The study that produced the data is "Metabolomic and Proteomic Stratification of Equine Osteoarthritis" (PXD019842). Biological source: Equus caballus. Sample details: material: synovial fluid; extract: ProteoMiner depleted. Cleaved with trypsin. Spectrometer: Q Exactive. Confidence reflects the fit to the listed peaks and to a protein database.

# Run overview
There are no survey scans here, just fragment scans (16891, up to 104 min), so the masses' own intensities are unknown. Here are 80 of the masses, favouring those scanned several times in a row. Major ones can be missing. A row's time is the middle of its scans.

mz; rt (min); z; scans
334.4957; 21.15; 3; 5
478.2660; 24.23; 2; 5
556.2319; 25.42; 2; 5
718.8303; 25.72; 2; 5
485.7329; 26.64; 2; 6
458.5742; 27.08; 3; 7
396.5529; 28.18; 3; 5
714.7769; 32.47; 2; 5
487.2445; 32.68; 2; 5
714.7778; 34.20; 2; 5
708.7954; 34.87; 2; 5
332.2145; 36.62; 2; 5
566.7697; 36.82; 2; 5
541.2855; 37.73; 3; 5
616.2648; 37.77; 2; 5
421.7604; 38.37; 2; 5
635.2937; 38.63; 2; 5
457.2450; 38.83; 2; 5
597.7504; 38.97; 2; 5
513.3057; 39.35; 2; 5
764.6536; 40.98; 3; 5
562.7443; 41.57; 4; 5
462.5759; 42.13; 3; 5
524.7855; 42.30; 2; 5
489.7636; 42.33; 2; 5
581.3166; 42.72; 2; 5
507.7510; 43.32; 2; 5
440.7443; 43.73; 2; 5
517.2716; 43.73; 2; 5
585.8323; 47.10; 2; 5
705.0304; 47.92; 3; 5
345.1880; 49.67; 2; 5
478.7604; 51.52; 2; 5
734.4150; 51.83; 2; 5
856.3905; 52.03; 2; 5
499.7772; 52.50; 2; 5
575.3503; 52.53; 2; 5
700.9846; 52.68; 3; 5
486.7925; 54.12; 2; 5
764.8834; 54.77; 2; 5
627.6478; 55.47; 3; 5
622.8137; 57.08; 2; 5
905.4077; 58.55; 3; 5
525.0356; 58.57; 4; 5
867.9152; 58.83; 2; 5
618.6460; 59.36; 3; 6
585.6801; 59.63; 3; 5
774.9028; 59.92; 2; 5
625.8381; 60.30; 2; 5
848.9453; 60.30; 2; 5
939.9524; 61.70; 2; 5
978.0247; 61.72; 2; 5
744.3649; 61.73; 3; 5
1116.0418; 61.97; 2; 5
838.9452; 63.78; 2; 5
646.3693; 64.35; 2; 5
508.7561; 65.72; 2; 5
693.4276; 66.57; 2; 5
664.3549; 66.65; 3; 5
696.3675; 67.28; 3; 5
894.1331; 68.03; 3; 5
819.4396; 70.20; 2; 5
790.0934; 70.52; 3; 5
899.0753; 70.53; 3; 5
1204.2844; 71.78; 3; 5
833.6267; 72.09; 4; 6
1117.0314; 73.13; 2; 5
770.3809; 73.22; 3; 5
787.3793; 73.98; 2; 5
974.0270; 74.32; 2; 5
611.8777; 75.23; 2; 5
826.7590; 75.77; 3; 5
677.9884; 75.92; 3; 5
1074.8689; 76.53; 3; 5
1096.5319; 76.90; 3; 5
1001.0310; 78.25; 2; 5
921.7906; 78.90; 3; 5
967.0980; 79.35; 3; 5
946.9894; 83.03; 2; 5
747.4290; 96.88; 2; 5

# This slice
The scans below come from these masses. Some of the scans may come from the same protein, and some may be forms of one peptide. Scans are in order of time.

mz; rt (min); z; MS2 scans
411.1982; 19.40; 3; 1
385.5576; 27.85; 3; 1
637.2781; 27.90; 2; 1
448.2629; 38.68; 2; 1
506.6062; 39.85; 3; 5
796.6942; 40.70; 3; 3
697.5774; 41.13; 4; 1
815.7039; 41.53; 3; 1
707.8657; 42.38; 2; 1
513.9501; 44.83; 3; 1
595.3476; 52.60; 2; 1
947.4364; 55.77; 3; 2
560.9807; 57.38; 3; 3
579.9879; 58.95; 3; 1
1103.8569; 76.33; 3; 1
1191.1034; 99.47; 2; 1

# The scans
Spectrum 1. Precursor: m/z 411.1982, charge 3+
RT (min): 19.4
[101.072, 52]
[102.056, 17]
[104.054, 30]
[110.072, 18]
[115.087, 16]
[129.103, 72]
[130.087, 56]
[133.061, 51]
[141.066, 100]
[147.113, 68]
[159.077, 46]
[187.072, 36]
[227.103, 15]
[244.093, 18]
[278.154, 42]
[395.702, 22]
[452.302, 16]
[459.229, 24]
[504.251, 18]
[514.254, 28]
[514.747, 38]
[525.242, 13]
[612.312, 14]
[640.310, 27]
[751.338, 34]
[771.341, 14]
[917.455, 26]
Assigned peaks: imm(Q) 101.072; imm(E) 102.056; imm(M) 104.054; y(1)-H2O 129.103; y(1)-NH3 130.087; y(1) 147.113; a(2) 159.077; b(2) 187.072; int PE 227.103; int DQ 244.093; y(2) 278.154; y(8)++ 459.229; y(4) 504.251; y(9)-H2O++ 514.254; y(9)-NH3++ 514.747; y(8) 917.455
Plausible peptides:
* ADQGAERPEMK (99%)
Protein: Complement factor I (CFI, A0A9L0RE17)

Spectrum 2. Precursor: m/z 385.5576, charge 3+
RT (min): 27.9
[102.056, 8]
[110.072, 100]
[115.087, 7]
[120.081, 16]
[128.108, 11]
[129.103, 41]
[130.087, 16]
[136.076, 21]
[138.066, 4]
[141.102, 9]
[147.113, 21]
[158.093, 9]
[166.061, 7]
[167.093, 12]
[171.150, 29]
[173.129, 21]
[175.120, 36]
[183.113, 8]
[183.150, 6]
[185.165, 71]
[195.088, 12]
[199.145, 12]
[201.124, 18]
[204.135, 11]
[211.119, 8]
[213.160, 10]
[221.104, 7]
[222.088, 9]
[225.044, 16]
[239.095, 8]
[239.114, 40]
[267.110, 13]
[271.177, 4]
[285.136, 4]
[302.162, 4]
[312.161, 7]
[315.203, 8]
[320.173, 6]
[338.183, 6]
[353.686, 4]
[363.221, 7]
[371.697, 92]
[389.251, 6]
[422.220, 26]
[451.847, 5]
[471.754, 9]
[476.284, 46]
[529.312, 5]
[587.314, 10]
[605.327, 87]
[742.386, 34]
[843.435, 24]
Assigned peaks: imm(E) 102.056; imm(H) 110.072; y(1)-NH3 158.093; int VV-CO 171.150; int VT-CO 173.129; y(1) 175.120; int VT-H2O 183.113; a(2) 185.165; int VV 199.145; int VT 201.124; int TH-CO 211.119; b(2) 213.160; int TH-H2O 221.104; int TH 239.114; int HE 267.110; y(2)-NH3 271.177; int VTH-H2O 320.173; int VTH 338.183; y(6)++ 371.697; y(3) 389.251; y(7)++ 422.220; y(8)++ 471.754; y(4) 476.284; y(5)-H2O 587.314; y(5) 605.327; y(6) 742.386; y(7) 843.435
Plausible peptides:
* LVVTHESTIR (99%)
Protein: Fibrinogen gamma chain (FGG, F6W2Y1)

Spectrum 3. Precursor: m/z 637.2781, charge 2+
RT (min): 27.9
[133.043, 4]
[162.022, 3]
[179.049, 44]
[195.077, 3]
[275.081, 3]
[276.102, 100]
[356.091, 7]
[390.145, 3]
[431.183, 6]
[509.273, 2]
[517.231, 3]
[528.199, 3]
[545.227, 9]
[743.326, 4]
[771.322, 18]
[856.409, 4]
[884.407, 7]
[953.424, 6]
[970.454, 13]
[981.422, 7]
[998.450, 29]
Assigned peaks: no ion series assigned
Plausible peptides: unassigned

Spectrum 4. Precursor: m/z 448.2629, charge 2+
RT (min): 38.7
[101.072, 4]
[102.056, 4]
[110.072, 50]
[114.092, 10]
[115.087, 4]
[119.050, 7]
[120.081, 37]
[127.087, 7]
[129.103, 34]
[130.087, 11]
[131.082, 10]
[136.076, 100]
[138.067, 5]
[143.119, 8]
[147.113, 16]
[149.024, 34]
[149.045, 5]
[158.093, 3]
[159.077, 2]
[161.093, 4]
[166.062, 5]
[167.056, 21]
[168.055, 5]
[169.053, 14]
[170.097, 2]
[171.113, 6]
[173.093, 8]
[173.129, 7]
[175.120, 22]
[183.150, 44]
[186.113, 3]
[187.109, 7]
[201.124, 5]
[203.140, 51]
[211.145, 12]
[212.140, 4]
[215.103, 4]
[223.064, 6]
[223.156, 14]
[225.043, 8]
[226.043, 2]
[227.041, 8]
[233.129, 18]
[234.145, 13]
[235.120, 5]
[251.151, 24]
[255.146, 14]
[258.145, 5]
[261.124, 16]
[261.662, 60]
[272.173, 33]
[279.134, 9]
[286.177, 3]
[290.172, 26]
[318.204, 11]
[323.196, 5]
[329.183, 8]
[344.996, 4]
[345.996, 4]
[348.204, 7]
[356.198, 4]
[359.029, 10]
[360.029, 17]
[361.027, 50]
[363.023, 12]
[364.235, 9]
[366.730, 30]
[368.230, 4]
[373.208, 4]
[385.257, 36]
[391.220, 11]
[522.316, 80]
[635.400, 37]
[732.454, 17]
Assigned peaks: imm(H) 110.072; imm(Y) 136.076; y(1)-NH3 158.093; y(1) 175.120; int PI-CO 183.150; int PI 211.145; int IH-CO 223.156; a(2) 233.129; int IH 251.151; y(2)-NH3 255.146; b(2) 261.124; y(4)++ 261.662; y(2) 272.173; y(5)++ 318.204; int PIH 348.204; b(3)-H2O 356.198; int IHL 364.235; y(6)++ 366.730; y(3)-NH3 368.230; y(3) 385.257; y(4) 522.316; y(5) 635.400; y(6) 732.454
Plausible peptides:
* YPIHLPR (99%)
Protein: Aggrecan core protein (ACAN, F7C3C6)

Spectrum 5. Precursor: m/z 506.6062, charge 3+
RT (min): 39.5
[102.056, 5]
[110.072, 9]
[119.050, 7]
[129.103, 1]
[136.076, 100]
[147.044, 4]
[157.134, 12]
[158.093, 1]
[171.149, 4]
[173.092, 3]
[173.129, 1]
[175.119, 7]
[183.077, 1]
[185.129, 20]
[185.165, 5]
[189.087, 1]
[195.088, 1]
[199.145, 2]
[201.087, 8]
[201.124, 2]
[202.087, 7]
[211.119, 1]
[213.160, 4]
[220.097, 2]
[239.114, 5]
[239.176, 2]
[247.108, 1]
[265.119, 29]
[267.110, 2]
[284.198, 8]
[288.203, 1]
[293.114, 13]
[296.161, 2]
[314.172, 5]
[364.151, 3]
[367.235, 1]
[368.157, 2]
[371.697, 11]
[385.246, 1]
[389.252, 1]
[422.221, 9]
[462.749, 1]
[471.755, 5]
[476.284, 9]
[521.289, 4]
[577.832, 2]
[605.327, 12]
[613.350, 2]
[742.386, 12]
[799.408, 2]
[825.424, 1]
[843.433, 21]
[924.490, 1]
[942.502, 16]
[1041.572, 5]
Compared with scan 2, the neutral mass is about 363.15 Da heavier. Recurring here: scan 2's y(3), y(4), y(5), y(6), y(6)++, y(7), y(7)++ and y(8)++.
Assigned peaks: imm(E) 102.056; imm(H) 110.072; imm(Y) 136.076; int AL-CO 157.134; y(1)-NH3 158.093; int VV-CO 171.149; int EA-CO 173.092; int VT-CO 173.129; y(1) 175.119; int EA-H2O 183.077; int AL 185.129; int LV-CO 185.165; int ST 189.087; int VV 199.145; int EA 201.087; int VT 201.124; int TH-CO 211.119; int LV 213.160; int TH 239.114; a(2) 265.119; int HE 267.110; int ALV 284.198; y(2) 288.203; b(2) 293.114; int EAL-H2O 296.161; int EAL 314.172; b(3) 364.151; int THE 368.157; y(6)++ 371.697; y(3) 389.252; y(7)++ 422.221; y(8)-H2O++ 462.749; y(8)++ 471.755; y(4) 476.284; y(9)++ 521.289; y(10)++ 577.832; y(5) 605.327; y(11)++ 613.350; y(6) 742.386; y(7)-H2O 825.424; y(7) 843.433; y(8)-H2O 924.490; y(8) 942.502; y(9) 1041.572
Plausible peptides:
* YEALVVTHESTIR (99%)
Protein: Fibrinogen gamma chain (FGG, F6W2Y1)

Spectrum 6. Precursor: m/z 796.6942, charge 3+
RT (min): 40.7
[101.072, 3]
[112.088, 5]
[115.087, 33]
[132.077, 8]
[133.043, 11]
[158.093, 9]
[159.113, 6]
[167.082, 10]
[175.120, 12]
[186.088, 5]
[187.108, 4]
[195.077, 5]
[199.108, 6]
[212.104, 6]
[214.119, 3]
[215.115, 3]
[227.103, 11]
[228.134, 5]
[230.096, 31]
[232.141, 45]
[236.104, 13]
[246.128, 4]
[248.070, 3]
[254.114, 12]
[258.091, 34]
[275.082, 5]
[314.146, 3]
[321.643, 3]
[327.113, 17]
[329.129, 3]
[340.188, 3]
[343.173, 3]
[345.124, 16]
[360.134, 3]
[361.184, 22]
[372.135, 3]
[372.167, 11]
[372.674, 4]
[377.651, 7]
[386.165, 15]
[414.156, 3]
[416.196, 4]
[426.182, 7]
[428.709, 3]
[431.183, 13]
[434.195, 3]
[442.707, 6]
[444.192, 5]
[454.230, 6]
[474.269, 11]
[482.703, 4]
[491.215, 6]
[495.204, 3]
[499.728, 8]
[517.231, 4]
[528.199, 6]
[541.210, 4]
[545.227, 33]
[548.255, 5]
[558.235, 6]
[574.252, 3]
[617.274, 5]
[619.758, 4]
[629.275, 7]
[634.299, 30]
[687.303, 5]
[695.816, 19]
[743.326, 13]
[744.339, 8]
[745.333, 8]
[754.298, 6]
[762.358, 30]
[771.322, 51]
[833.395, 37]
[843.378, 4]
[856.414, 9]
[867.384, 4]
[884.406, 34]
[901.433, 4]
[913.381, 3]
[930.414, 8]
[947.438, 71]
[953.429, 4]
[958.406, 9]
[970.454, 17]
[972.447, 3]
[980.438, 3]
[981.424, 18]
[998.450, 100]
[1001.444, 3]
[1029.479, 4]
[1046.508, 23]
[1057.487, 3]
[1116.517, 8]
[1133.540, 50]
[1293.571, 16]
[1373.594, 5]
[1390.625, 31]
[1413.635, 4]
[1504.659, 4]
Assigned peaks: imm(Q) 101.072; imm(R-NH3) 112.088; imm(C(cam)) 133.043; y(1)-NH3 158.093; int SV-CO 159.113; y(1) 175.120; int NA 186.088; int SV 187.108; int PE-CO 199.108; int NP 212.104; int VN 214.119; y(2)-NH3 215.115; int PE 227.103; int LN 228.134; int PC(cam)-CO 230.096; y(2) 232.141; int C(cam)S 248.070; int PC(cam) 258.091; b(2) 275.082; int NAQ 314.146; b(5)++ 321.643; int PC(cam)S-H2O 327.113; int PEL 340.188; y(3)-H2O 343.173; int PC(cam)S 345.124; int AQC(cam) 360.134; y(3) 361.184; int NPC(cam) 372.135; y(6)-H2O++ 372.674; b(6)-NH3++ 377.651; b(6)++ 386.165; b(3)-NH3 414.156; b(3) 431.183; b(7)-NH3++ 434.195; b(7)++ 442.707; int PC(cam)SV 444.192; int NPEL 454.230; y(4) 474.269; b(8)-NH3++ 491.215; b(8)++ 499.728; a(4) 517.231; b(4)-NH3 528.199; b(4) 545.227; b(9)++ 548.255; int PC(cam)SVN 558.235; y(5)-NH3 617.274; b(10)-NH3++ 619.758; int PC(cam)SVNA 629.275; y(5) 634.299; y(12)-NH3++ 687.303; y(12)++ 695.816; a(6) 743.326; y(6)-NH3 745.333; b(6)-NH3 754.298; y(6) 762.358; b(6) 771.322; y(7) 833.395; a(7) 856.414; b(7)-NH3 867.384; b(7) 884.406; y(8)-NH3 930.414; y(8) 947.438; a(8) 970.454; b(8)-H2O 980.438; b(8)-NH3 981.424; b(8) 998.450; y(9)-NH3 1029.479; y(9) 1046.508; y(10)-NH3 1116.517; y(10) 1133.540; y(11) 1293.571; y(12)-NH3 1373.594; y(12) 1390.625; y(13) 1504.659
Plausible peptides:
* NC(cam)RNPELNPC(cam)SVNAQC(cam)IEGR (99%)
Protein: Thrombospondin-4 (THBS4, F7E0P3)

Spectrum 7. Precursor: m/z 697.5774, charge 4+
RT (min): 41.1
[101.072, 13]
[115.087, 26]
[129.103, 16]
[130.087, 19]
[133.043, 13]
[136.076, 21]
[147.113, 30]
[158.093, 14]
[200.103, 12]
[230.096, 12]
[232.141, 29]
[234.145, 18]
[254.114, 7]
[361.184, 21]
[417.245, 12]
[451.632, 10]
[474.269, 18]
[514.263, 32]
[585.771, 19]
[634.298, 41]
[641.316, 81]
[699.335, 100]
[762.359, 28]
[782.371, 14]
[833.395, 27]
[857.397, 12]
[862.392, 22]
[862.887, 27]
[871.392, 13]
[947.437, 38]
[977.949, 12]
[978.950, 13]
Compared with scan 6, this peptide measures about 399.22 Da heavier. The peaks in common include that scan's y(2), y(3), y(4), y(5), y(6), y(7) and y(8). Shifted by that mass, divided by the ion's charge: scan 6's b(6)++ to 585.771 (b(9)++ here), b(8)++ to 699.335 (b(11)++ here).
Assigned peaks: imm(Q) 101.072; imm(C(cam)) 133.043; y(1)-NH3 158.093; int AQ 200.103; y(2) 232.141; y(3) 361.184; y(4) 474.269; b(4) 514.263; b(9)++ 585.771; y(5) 634.298; b(11)++ 699.335; y(6) 762.359; y(7) 833.395; b(14)-H2O++ 862.392; b(14)-NH3++ 862.887; b(14)++ 871.392; y(8) 947.437; b(16)++ 977.949
Plausible peptides:
* IERN(deam)C(cam)RNPELNPC(cam)SVNAQC(cam)IEGR (70%)
* IERNC(cam)RN(deam)PELNPC(cam)SVNAQC(cam)IEGR (25%)
Protein: Thrombospondin-4 (THBS4, F7E0P3)

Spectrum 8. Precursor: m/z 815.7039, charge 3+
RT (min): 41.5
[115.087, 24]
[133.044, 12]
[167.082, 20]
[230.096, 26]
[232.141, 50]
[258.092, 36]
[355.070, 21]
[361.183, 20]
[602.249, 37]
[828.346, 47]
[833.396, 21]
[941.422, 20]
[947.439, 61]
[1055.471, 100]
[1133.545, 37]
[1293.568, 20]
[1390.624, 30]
Against scan 6, this peptide measures about 57.03 Da heavier. The peaks in common include scan 6's y(2), y(3), y(7), y(8), y(10), y(11) and y(12). Shifted by that mass: that scan's b(4) to 602.249, b(6) to 828.346, b(7) to 941.422, b(8) to 1055.471.
Assigned peaks: imm(C(cam)) 133.044; int PC(cam)-CO 230.096; y(2) 232.141; int PC(cam) 258.092; y(3) 361.183; b(4) 602.249; b(6) 828.346; y(7) 833.396; b(7) 941.422; y(8) 947.439; b(8) 1055.471; y(10) 1133.545; y(11) 1293.568; y(12) 1390.624
Plausible peptides:
* (cam)-NC(cam)RNPELNPC(cam)SVNAQC(cam)IEGR (75%)
Protein: Thrombospondin-4 (THBS4, F7E0P3), if the peptide is right

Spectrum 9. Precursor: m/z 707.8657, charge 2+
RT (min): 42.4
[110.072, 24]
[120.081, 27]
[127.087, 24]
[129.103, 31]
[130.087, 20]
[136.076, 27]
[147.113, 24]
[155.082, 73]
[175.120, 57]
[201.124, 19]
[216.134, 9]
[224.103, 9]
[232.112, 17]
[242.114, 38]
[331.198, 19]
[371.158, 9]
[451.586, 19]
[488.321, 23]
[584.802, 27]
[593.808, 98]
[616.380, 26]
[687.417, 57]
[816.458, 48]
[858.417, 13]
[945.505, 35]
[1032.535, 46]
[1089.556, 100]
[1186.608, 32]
Assigned peaks: int PG-CO 127.087; int PG 155.082; y(1) 175.120; a(2) 201.124; int PGS-H2O 224.103; int PGS 242.114; int PGSE 371.158; y(4) 488.321; y(11)-H2O++ 584.802; y(11)++ 593.808; y(5) 616.380; y(6) 687.417; y(7) 816.458; y(8) 945.505; y(9) 1032.535; y(10) 1089.556; y(11) 1186.608
Plausible peptides:
* LDPGSEEAQTLVR (99%)
Protein: Elongation factor 1-gamma (EEF1G, A2Q127)

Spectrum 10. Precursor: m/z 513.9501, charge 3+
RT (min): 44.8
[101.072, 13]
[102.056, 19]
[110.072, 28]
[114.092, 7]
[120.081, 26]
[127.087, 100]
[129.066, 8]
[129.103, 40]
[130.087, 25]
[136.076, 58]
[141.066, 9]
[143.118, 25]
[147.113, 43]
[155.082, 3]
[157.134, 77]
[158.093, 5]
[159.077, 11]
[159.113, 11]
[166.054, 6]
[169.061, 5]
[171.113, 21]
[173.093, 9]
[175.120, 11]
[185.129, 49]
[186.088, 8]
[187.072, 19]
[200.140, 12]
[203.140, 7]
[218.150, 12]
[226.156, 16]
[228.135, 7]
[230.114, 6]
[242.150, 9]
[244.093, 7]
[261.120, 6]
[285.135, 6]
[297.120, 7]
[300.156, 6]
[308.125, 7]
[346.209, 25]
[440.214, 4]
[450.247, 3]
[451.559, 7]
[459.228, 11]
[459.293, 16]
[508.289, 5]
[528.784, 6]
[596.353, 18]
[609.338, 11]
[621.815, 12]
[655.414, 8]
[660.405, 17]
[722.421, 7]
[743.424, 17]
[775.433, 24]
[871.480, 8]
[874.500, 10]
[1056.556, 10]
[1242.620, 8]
Assigned peaks: imm(Q) 101.072; imm(E) 102.056; imm(H) 110.072; imm(F) 120.081; y(1)-H2O 129.103; y(1)-NH3 130.087; y(1) 147.113; a(2) 157.134; b(2) 185.129; y(2)-H2O 200.140; y(2) 218.150; int AIG 242.150; int GEG 244.093; int IGE 300.156; y(4) 346.209; y(5) 459.293; y(10)++ 528.784; y(6) 596.353; y(12)++ 621.815; y(7) 743.424; y(8) 871.480; y(10) 1056.556; y(12) 1242.620
Plausible peptides:
* IAIGEGQQFHLGAAK (99%)
Protein: Fibrinogen gamma chain (FGG, F6W2Y1)

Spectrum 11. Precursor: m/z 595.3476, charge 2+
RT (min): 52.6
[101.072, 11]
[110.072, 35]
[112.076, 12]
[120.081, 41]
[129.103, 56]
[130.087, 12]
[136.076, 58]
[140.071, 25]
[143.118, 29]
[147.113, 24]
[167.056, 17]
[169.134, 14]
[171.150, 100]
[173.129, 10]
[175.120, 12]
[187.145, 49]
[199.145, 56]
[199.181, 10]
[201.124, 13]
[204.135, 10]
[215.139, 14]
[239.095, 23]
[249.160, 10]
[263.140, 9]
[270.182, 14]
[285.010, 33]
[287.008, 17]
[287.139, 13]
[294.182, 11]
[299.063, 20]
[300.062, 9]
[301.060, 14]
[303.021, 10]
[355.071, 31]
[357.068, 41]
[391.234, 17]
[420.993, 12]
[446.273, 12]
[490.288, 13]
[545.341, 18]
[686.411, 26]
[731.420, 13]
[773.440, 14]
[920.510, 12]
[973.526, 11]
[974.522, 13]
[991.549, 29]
Assigned peaks: imm(F) 120.081; y(1)-H2O 129.103; y(1)-NH3 130.087; y(1) 147.113; a(2) 171.150; b(2) 199.145; b(3) 270.182; y(4) 490.288; y(6) 686.411; y(7) 773.440; y(8) 920.510; y(9)-NH3 974.522; y(9) 991.549
Plausible peptides:
* VVAFSPVTELK (99%)
Protein: ATP-dependent 6-phosphofructokinase (PFKL, A0A9L0S0F5)
Probably mixed in: TLNQWVTGIR, charge 2, m/z 594.33; its peaks: y(1) 175.120; b(2) 215.139; y(4) 446.273; y(5) 545.341; y(6) 731.420; y(8) 973.526

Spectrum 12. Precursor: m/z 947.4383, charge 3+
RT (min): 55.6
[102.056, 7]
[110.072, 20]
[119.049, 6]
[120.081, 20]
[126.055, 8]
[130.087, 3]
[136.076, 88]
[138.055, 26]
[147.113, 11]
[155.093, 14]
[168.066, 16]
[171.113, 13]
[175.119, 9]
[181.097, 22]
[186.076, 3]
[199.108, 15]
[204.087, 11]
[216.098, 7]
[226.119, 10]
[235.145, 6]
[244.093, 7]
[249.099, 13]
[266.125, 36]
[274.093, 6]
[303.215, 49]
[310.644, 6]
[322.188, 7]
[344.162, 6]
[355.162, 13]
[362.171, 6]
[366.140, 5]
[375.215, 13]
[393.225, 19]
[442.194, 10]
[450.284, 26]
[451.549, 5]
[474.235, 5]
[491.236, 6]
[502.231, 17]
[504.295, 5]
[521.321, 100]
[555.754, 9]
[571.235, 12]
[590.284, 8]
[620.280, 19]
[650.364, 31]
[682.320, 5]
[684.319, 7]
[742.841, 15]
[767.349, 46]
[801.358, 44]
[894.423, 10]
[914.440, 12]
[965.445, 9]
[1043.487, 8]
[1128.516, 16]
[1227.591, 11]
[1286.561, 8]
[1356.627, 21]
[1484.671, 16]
Assigned peaks: imm(E) 102.056; imm(H) 110.072; imm(F) 120.081; y(1)-NH3 130.087; imm(Y) 136.076; y(1) 147.113; int PT-CO 171.113; int PT-H2O 181.097; int PT 199.108; int TN 216.098; int QP 226.119; int NE 244.093; b(2)-NH3 249.099; b(2) 266.125; y(2) 303.215; b(5)++ 310.644; int PTY-H2O 344.162; int PQE 355.162; int PTY 362.171; int AFR 375.215; int EPTN 442.194; y(3) 450.284; b(4) 491.236; int PQEF 502.231; y(4)-NH3 504.295; y(4) 521.321; b(9)-H2O++ 555.754; int PTNEE 571.235; int PTYVE 590.284; b(5) 620.280; y(5) 650.364; int PTNEEI 684.319; y(12)++ 742.841; b(6) 767.349; y(6) 801.358; y(7) 914.440; b(8) 965.445; y(8) 1043.487; b(9) 1128.516; b(10) 1227.591; y(10) 1286.561; b(11) 1356.627; y(12) 1484.671
Plausible peptides:
* HQPQEFPTYVEPTNEEIC(triox)EAFRK (90%)
Protein: Vitamin D-binding protein (GC, F6T0P6)

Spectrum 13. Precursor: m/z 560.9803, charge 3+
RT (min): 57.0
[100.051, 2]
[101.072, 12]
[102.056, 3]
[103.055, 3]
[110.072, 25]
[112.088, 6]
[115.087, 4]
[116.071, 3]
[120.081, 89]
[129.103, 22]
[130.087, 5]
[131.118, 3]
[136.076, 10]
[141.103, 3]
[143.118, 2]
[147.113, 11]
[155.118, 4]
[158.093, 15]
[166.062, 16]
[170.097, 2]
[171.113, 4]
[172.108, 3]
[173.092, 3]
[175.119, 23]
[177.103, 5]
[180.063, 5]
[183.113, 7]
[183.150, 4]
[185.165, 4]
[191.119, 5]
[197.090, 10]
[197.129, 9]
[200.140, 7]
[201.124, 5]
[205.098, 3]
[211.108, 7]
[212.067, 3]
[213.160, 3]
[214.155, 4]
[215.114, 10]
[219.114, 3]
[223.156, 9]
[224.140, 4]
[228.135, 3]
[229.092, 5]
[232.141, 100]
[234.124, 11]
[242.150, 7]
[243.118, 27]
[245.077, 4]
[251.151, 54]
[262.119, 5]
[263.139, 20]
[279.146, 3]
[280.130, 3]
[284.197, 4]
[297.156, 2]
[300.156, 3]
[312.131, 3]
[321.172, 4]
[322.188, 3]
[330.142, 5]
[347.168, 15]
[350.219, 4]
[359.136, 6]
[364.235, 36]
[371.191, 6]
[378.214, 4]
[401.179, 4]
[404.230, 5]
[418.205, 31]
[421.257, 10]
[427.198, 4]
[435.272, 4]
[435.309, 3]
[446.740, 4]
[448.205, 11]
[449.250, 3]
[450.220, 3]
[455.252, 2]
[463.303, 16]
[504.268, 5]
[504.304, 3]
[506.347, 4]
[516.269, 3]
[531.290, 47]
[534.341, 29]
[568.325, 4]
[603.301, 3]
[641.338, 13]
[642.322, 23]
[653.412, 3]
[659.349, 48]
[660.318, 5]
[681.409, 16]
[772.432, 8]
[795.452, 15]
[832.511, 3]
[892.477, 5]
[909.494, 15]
Assigned peaks: imm(Q) 101.072; imm(H) 110.072; imm(R-NH3) 112.088; imm(F) 120.081; int VA-CO 143.118; y(1)-NH3 158.093; int VA 171.113; y(1) 175.119; int LV-CO 185.165; int AF-CO 191.119; int NL-CO 200.140; int LV 213.160; int LQ-CO 214.155; y(2)-NH3 215.114; int AF 219.114; a(2) 223.156; int NL 228.135; int NN 229.092; y(2) 232.141; int FN-CO 234.124; int LQ 242.150; b(2) 251.151; int FN 262.119; int LVA 284.197; int LAD 300.156; y(6)-H2O++ 321.172; y(3)-NH3 330.142; y(3) 347.168; int HLV 350.219; b(3) 364.235; y(4)-NH3 401.179; y(4) 418.205; int HLVA 421.257; a(4) 435.309; b(8)-NH3++ 446.740; b(8)++ 455.252; b(4) 463.303; a(5) 506.347; y(5) 531.290; b(5) 534.341; y(6)-H2O 641.338; y(6)-NH3 642.322; a(6) 653.412; y(6) 659.349; b(6) 681.409; y(7) 772.432; b(7) 795.452; b(8)-NH3 892.477; b(8) 909.494
Plausible peptides:
* IHLVAFNNLQLADGR (99%)
Protein: Thrombospondin-4 (THBS4, F7E0P3)

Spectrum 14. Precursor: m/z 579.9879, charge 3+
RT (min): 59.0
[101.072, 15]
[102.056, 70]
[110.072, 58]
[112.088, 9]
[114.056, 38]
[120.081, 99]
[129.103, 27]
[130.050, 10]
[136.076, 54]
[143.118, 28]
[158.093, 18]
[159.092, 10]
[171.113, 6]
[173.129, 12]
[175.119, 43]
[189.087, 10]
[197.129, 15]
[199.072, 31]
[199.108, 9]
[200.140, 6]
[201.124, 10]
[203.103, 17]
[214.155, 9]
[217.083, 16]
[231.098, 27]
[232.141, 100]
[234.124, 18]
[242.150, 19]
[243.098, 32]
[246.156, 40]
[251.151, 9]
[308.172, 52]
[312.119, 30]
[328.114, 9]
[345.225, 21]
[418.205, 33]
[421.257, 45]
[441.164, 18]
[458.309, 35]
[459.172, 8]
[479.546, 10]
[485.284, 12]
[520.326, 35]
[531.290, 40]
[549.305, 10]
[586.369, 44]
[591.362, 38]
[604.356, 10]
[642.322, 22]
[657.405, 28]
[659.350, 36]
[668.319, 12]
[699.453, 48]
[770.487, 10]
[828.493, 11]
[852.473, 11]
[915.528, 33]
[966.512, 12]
Relative to scan 13, this peptide measures about 57.02 Da heavier. The peaks in common include that scan's y(1), y(2), y(4), y(5) and y(6). Moved by the same mass: scan 13's b(2) to 308.172, b(3) to 421.257, b(4) to 520.326, b(5) to 591.362, b(7) to 852.473.
Assigned peaks: imm(Q) 101.072; imm(H) 110.072; imm(R-NH3) 112.088; imm(F) 120.081; a(1) 143.118; y(1)-NH3 158.093; b(1) 171.113; y(1) 175.119; int LQ-CO 214.155; y(2) 232.141; int LQ 242.150; int HL 251.151; b(2) 308.172; y(4) 418.205; b(3) 421.257; b(4) 520.326; y(5) 531.290; b(5) 591.362; y(6)-NH3 642.322; y(6) 659.350; b(7) 852.473; b(8) 966.512
Plausible peptides:
* (cam)-IHLVAFNNLQLADGR (80%)
* IH(cam)LVAFNNLQLADGR (5%)
Protein: Thrombospondin-4 (THBS4, F7E0P3)

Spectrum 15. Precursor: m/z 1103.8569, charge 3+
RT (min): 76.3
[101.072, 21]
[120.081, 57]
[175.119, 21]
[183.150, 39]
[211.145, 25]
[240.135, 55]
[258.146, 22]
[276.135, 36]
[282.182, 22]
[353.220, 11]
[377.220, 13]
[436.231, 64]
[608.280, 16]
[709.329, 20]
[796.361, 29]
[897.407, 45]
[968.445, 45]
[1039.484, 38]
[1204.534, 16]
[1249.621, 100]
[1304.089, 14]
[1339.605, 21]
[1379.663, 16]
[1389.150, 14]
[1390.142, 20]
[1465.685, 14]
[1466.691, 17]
Assigned peaks: imm(Q) 101.072; imm(F) 120.081; y(1) 175.119; int PL-CO 183.150; int PL 211.145; b(3)-H2O 240.135; b(3) 258.146; y(4)++ 276.135; int PLA 282.182; int PLAA 353.220; y(3) 436.231; y(5) 608.280; y(6) 709.329; y(7) 796.361; y(8) 897.407; y(9) 968.445; y(10) 1039.484; y(12) 1249.621; y(23)++ 1304.089; y(24)++ 1339.605; y(25)++ 1389.150; y(14) 1465.685; y(14) isotope 1466.691
Plausible peptides:
* GSLFQVASLQDC(cam)FLQQSEPLAATSTGDFNR with a sodium ion in place of a proton (+21.982 Da); the site is not settled (90%)
Protein: Thrombospondin-4 (THBS4, F7E0P3)

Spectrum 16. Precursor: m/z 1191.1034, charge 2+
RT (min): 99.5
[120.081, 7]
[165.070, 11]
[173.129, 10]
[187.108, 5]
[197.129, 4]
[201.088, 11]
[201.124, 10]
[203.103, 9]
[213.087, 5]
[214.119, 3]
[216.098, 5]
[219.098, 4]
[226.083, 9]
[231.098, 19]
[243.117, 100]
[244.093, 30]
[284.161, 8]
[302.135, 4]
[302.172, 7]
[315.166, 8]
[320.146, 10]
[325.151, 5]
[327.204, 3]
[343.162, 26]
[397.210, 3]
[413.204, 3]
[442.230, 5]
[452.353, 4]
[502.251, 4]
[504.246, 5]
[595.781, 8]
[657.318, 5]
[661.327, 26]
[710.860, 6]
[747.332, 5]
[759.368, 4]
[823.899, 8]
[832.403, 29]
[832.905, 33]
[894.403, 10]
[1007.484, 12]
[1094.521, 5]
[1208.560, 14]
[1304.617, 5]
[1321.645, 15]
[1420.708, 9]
Assigned peaks: imm(F) 120.081; y(2)-H2O 201.088; y(2) 219.098; int SLT-H2O 284.161; y(3)-H2O 302.135; int SLT 302.172; int ISN 315.166; y(3) 320.146; int VNE-H2O 325.151; int NLV 327.204; int VNE 343.162; int VNEV 442.230; y(5)-H2O 502.251; b(8) 894.403; b(9) 1007.484; b(10) 1094.521; b(11) 1208.560; b(12)-NH3 1304.617; b(12) 1321.645; b(13) 1420.708
Plausible peptides:
* FPSGTFEQISNLVNEVVSLTEA (90%)
Protein: Vitamin D-binding protein (GC, F6T0P6)

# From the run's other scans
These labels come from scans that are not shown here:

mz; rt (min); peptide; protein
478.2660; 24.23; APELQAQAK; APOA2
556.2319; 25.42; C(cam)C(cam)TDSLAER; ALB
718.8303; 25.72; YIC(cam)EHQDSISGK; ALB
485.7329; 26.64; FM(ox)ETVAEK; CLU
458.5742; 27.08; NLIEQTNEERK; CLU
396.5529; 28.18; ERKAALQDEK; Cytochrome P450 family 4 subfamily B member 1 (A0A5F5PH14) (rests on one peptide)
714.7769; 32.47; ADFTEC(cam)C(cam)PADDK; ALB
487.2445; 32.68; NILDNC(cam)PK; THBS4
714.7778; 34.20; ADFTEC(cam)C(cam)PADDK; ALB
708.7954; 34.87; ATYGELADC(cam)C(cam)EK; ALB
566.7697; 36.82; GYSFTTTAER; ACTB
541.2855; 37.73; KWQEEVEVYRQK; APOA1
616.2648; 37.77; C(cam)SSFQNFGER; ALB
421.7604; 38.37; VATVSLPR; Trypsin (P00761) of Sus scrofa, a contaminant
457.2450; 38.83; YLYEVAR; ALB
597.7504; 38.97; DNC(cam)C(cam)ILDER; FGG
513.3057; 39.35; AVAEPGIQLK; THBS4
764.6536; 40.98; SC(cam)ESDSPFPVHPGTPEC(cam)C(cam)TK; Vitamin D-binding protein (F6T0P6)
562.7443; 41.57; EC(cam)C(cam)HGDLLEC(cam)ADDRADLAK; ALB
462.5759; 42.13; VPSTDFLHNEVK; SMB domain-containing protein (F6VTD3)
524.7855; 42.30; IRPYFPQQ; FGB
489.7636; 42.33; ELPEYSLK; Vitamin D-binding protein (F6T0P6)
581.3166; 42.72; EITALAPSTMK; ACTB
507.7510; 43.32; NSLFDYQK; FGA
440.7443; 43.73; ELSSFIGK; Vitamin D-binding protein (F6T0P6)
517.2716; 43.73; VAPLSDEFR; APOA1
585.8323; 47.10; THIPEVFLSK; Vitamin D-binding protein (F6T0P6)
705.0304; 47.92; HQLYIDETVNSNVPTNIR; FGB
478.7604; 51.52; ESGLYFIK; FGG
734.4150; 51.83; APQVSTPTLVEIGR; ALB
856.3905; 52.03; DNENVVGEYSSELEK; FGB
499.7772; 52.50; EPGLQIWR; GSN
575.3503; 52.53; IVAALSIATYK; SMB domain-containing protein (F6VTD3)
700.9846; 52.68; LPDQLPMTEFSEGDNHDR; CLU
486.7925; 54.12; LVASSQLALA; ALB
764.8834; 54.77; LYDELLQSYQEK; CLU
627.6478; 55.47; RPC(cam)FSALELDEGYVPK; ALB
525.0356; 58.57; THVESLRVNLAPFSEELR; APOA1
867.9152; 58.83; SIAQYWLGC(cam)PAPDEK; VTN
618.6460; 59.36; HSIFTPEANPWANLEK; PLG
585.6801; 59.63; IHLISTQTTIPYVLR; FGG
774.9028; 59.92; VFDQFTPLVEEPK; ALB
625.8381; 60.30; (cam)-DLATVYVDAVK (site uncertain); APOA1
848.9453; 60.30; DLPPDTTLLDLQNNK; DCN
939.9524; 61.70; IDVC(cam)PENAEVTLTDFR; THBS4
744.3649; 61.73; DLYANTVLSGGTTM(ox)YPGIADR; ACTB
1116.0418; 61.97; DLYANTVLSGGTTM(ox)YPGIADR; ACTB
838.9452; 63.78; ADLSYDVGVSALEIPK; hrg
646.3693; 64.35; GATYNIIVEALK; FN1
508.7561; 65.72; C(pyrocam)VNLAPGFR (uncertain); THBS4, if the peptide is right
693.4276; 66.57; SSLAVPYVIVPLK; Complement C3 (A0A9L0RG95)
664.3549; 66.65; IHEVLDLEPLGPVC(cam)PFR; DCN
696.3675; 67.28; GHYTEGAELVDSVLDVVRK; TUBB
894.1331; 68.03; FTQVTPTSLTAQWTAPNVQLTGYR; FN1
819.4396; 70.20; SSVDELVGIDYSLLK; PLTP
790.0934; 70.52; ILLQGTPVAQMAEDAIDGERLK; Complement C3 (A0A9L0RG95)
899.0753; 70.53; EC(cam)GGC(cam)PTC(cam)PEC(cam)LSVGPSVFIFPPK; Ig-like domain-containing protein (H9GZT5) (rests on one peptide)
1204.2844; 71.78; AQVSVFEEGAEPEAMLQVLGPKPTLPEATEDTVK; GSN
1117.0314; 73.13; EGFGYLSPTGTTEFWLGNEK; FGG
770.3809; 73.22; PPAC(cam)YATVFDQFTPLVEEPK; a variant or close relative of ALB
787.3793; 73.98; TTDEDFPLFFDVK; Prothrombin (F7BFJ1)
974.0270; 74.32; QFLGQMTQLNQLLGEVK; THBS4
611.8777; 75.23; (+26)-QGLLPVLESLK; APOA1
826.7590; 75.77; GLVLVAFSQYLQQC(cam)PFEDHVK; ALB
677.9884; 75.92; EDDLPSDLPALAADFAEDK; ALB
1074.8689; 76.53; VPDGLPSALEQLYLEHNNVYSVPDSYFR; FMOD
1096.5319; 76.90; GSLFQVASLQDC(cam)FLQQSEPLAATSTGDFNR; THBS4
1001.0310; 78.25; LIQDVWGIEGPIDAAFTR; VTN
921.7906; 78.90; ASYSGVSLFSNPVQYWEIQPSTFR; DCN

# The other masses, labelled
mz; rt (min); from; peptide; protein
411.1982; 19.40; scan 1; ADQGAERPEMK; CFI
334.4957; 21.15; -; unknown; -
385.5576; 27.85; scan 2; LVVTHESTIR; FGG
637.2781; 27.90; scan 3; unknown; -
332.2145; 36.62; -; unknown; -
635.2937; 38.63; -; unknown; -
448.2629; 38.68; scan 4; YPIHLPR; ACAN
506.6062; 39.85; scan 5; YEALVVTHESTIR; FGG
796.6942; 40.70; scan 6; NC(cam)RNPELNPC(cam)SVNAQC(cam)IEGR; THBS4
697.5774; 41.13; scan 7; IERN(deam)C(cam)RNPELNPC(cam)SVNAQC(cam)IEGR (site uncertain); THBS4
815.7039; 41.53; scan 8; (cam)-NC(cam)RNPELNPC(cam)SVNAQC(cam)IEGR (uncertain); THBS4, if the peptide is right
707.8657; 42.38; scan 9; LDPGSEEAQTLVR; EEF1G
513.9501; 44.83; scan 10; IAIGEGQQFHLGAAK; FGG
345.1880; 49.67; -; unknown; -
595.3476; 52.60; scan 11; VVAFSPVTELK; PFKL
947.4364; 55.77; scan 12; HQPQEFPTYVEPTNEEIC(triox)EAFRK; Vitamin D-binding protein (F6T0P6)
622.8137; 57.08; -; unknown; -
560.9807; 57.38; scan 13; IHLVAFNNLQLADGR; THBS4
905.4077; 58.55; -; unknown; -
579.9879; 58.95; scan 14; (cam)-IHLVAFNNLQLADGR (site uncertain); THBS4
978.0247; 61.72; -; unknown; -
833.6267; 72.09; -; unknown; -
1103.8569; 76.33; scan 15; GSLFQVASLQDC(cam)FLQQSEPLAATSTGDFNR, carrying a sodium ion in place of a proton (+21.982 Da) at an undetermined site; THBS4
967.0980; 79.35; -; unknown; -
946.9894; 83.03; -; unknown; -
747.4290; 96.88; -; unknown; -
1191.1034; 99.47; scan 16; FPSGTFEQISNLVNEVVSLTEA; Vitamin D-binding protein (F6T0P6)

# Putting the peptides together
- Scans 2, 5 and 10: 3 peptides of Fibrinogen gamma chain (FGG, F6W2Y1). These scans cover residues 122-134 and 425-439 of its 444 residues.
- Scans 6, 7, 13, 14 and 15: 4 peptides of Thrombospondin-4 (THBS4, F7E0P3). These scans cover residues 109-123, 192-221 and 420-442 of its 961 residues. Scan 8 may belong here too.
- Scans 12 and 16: 2 peptides of Vitamin D-binding protein (GC, F6T0P6). These scans cover residues 66-87 and 142-164 of its 488 residues.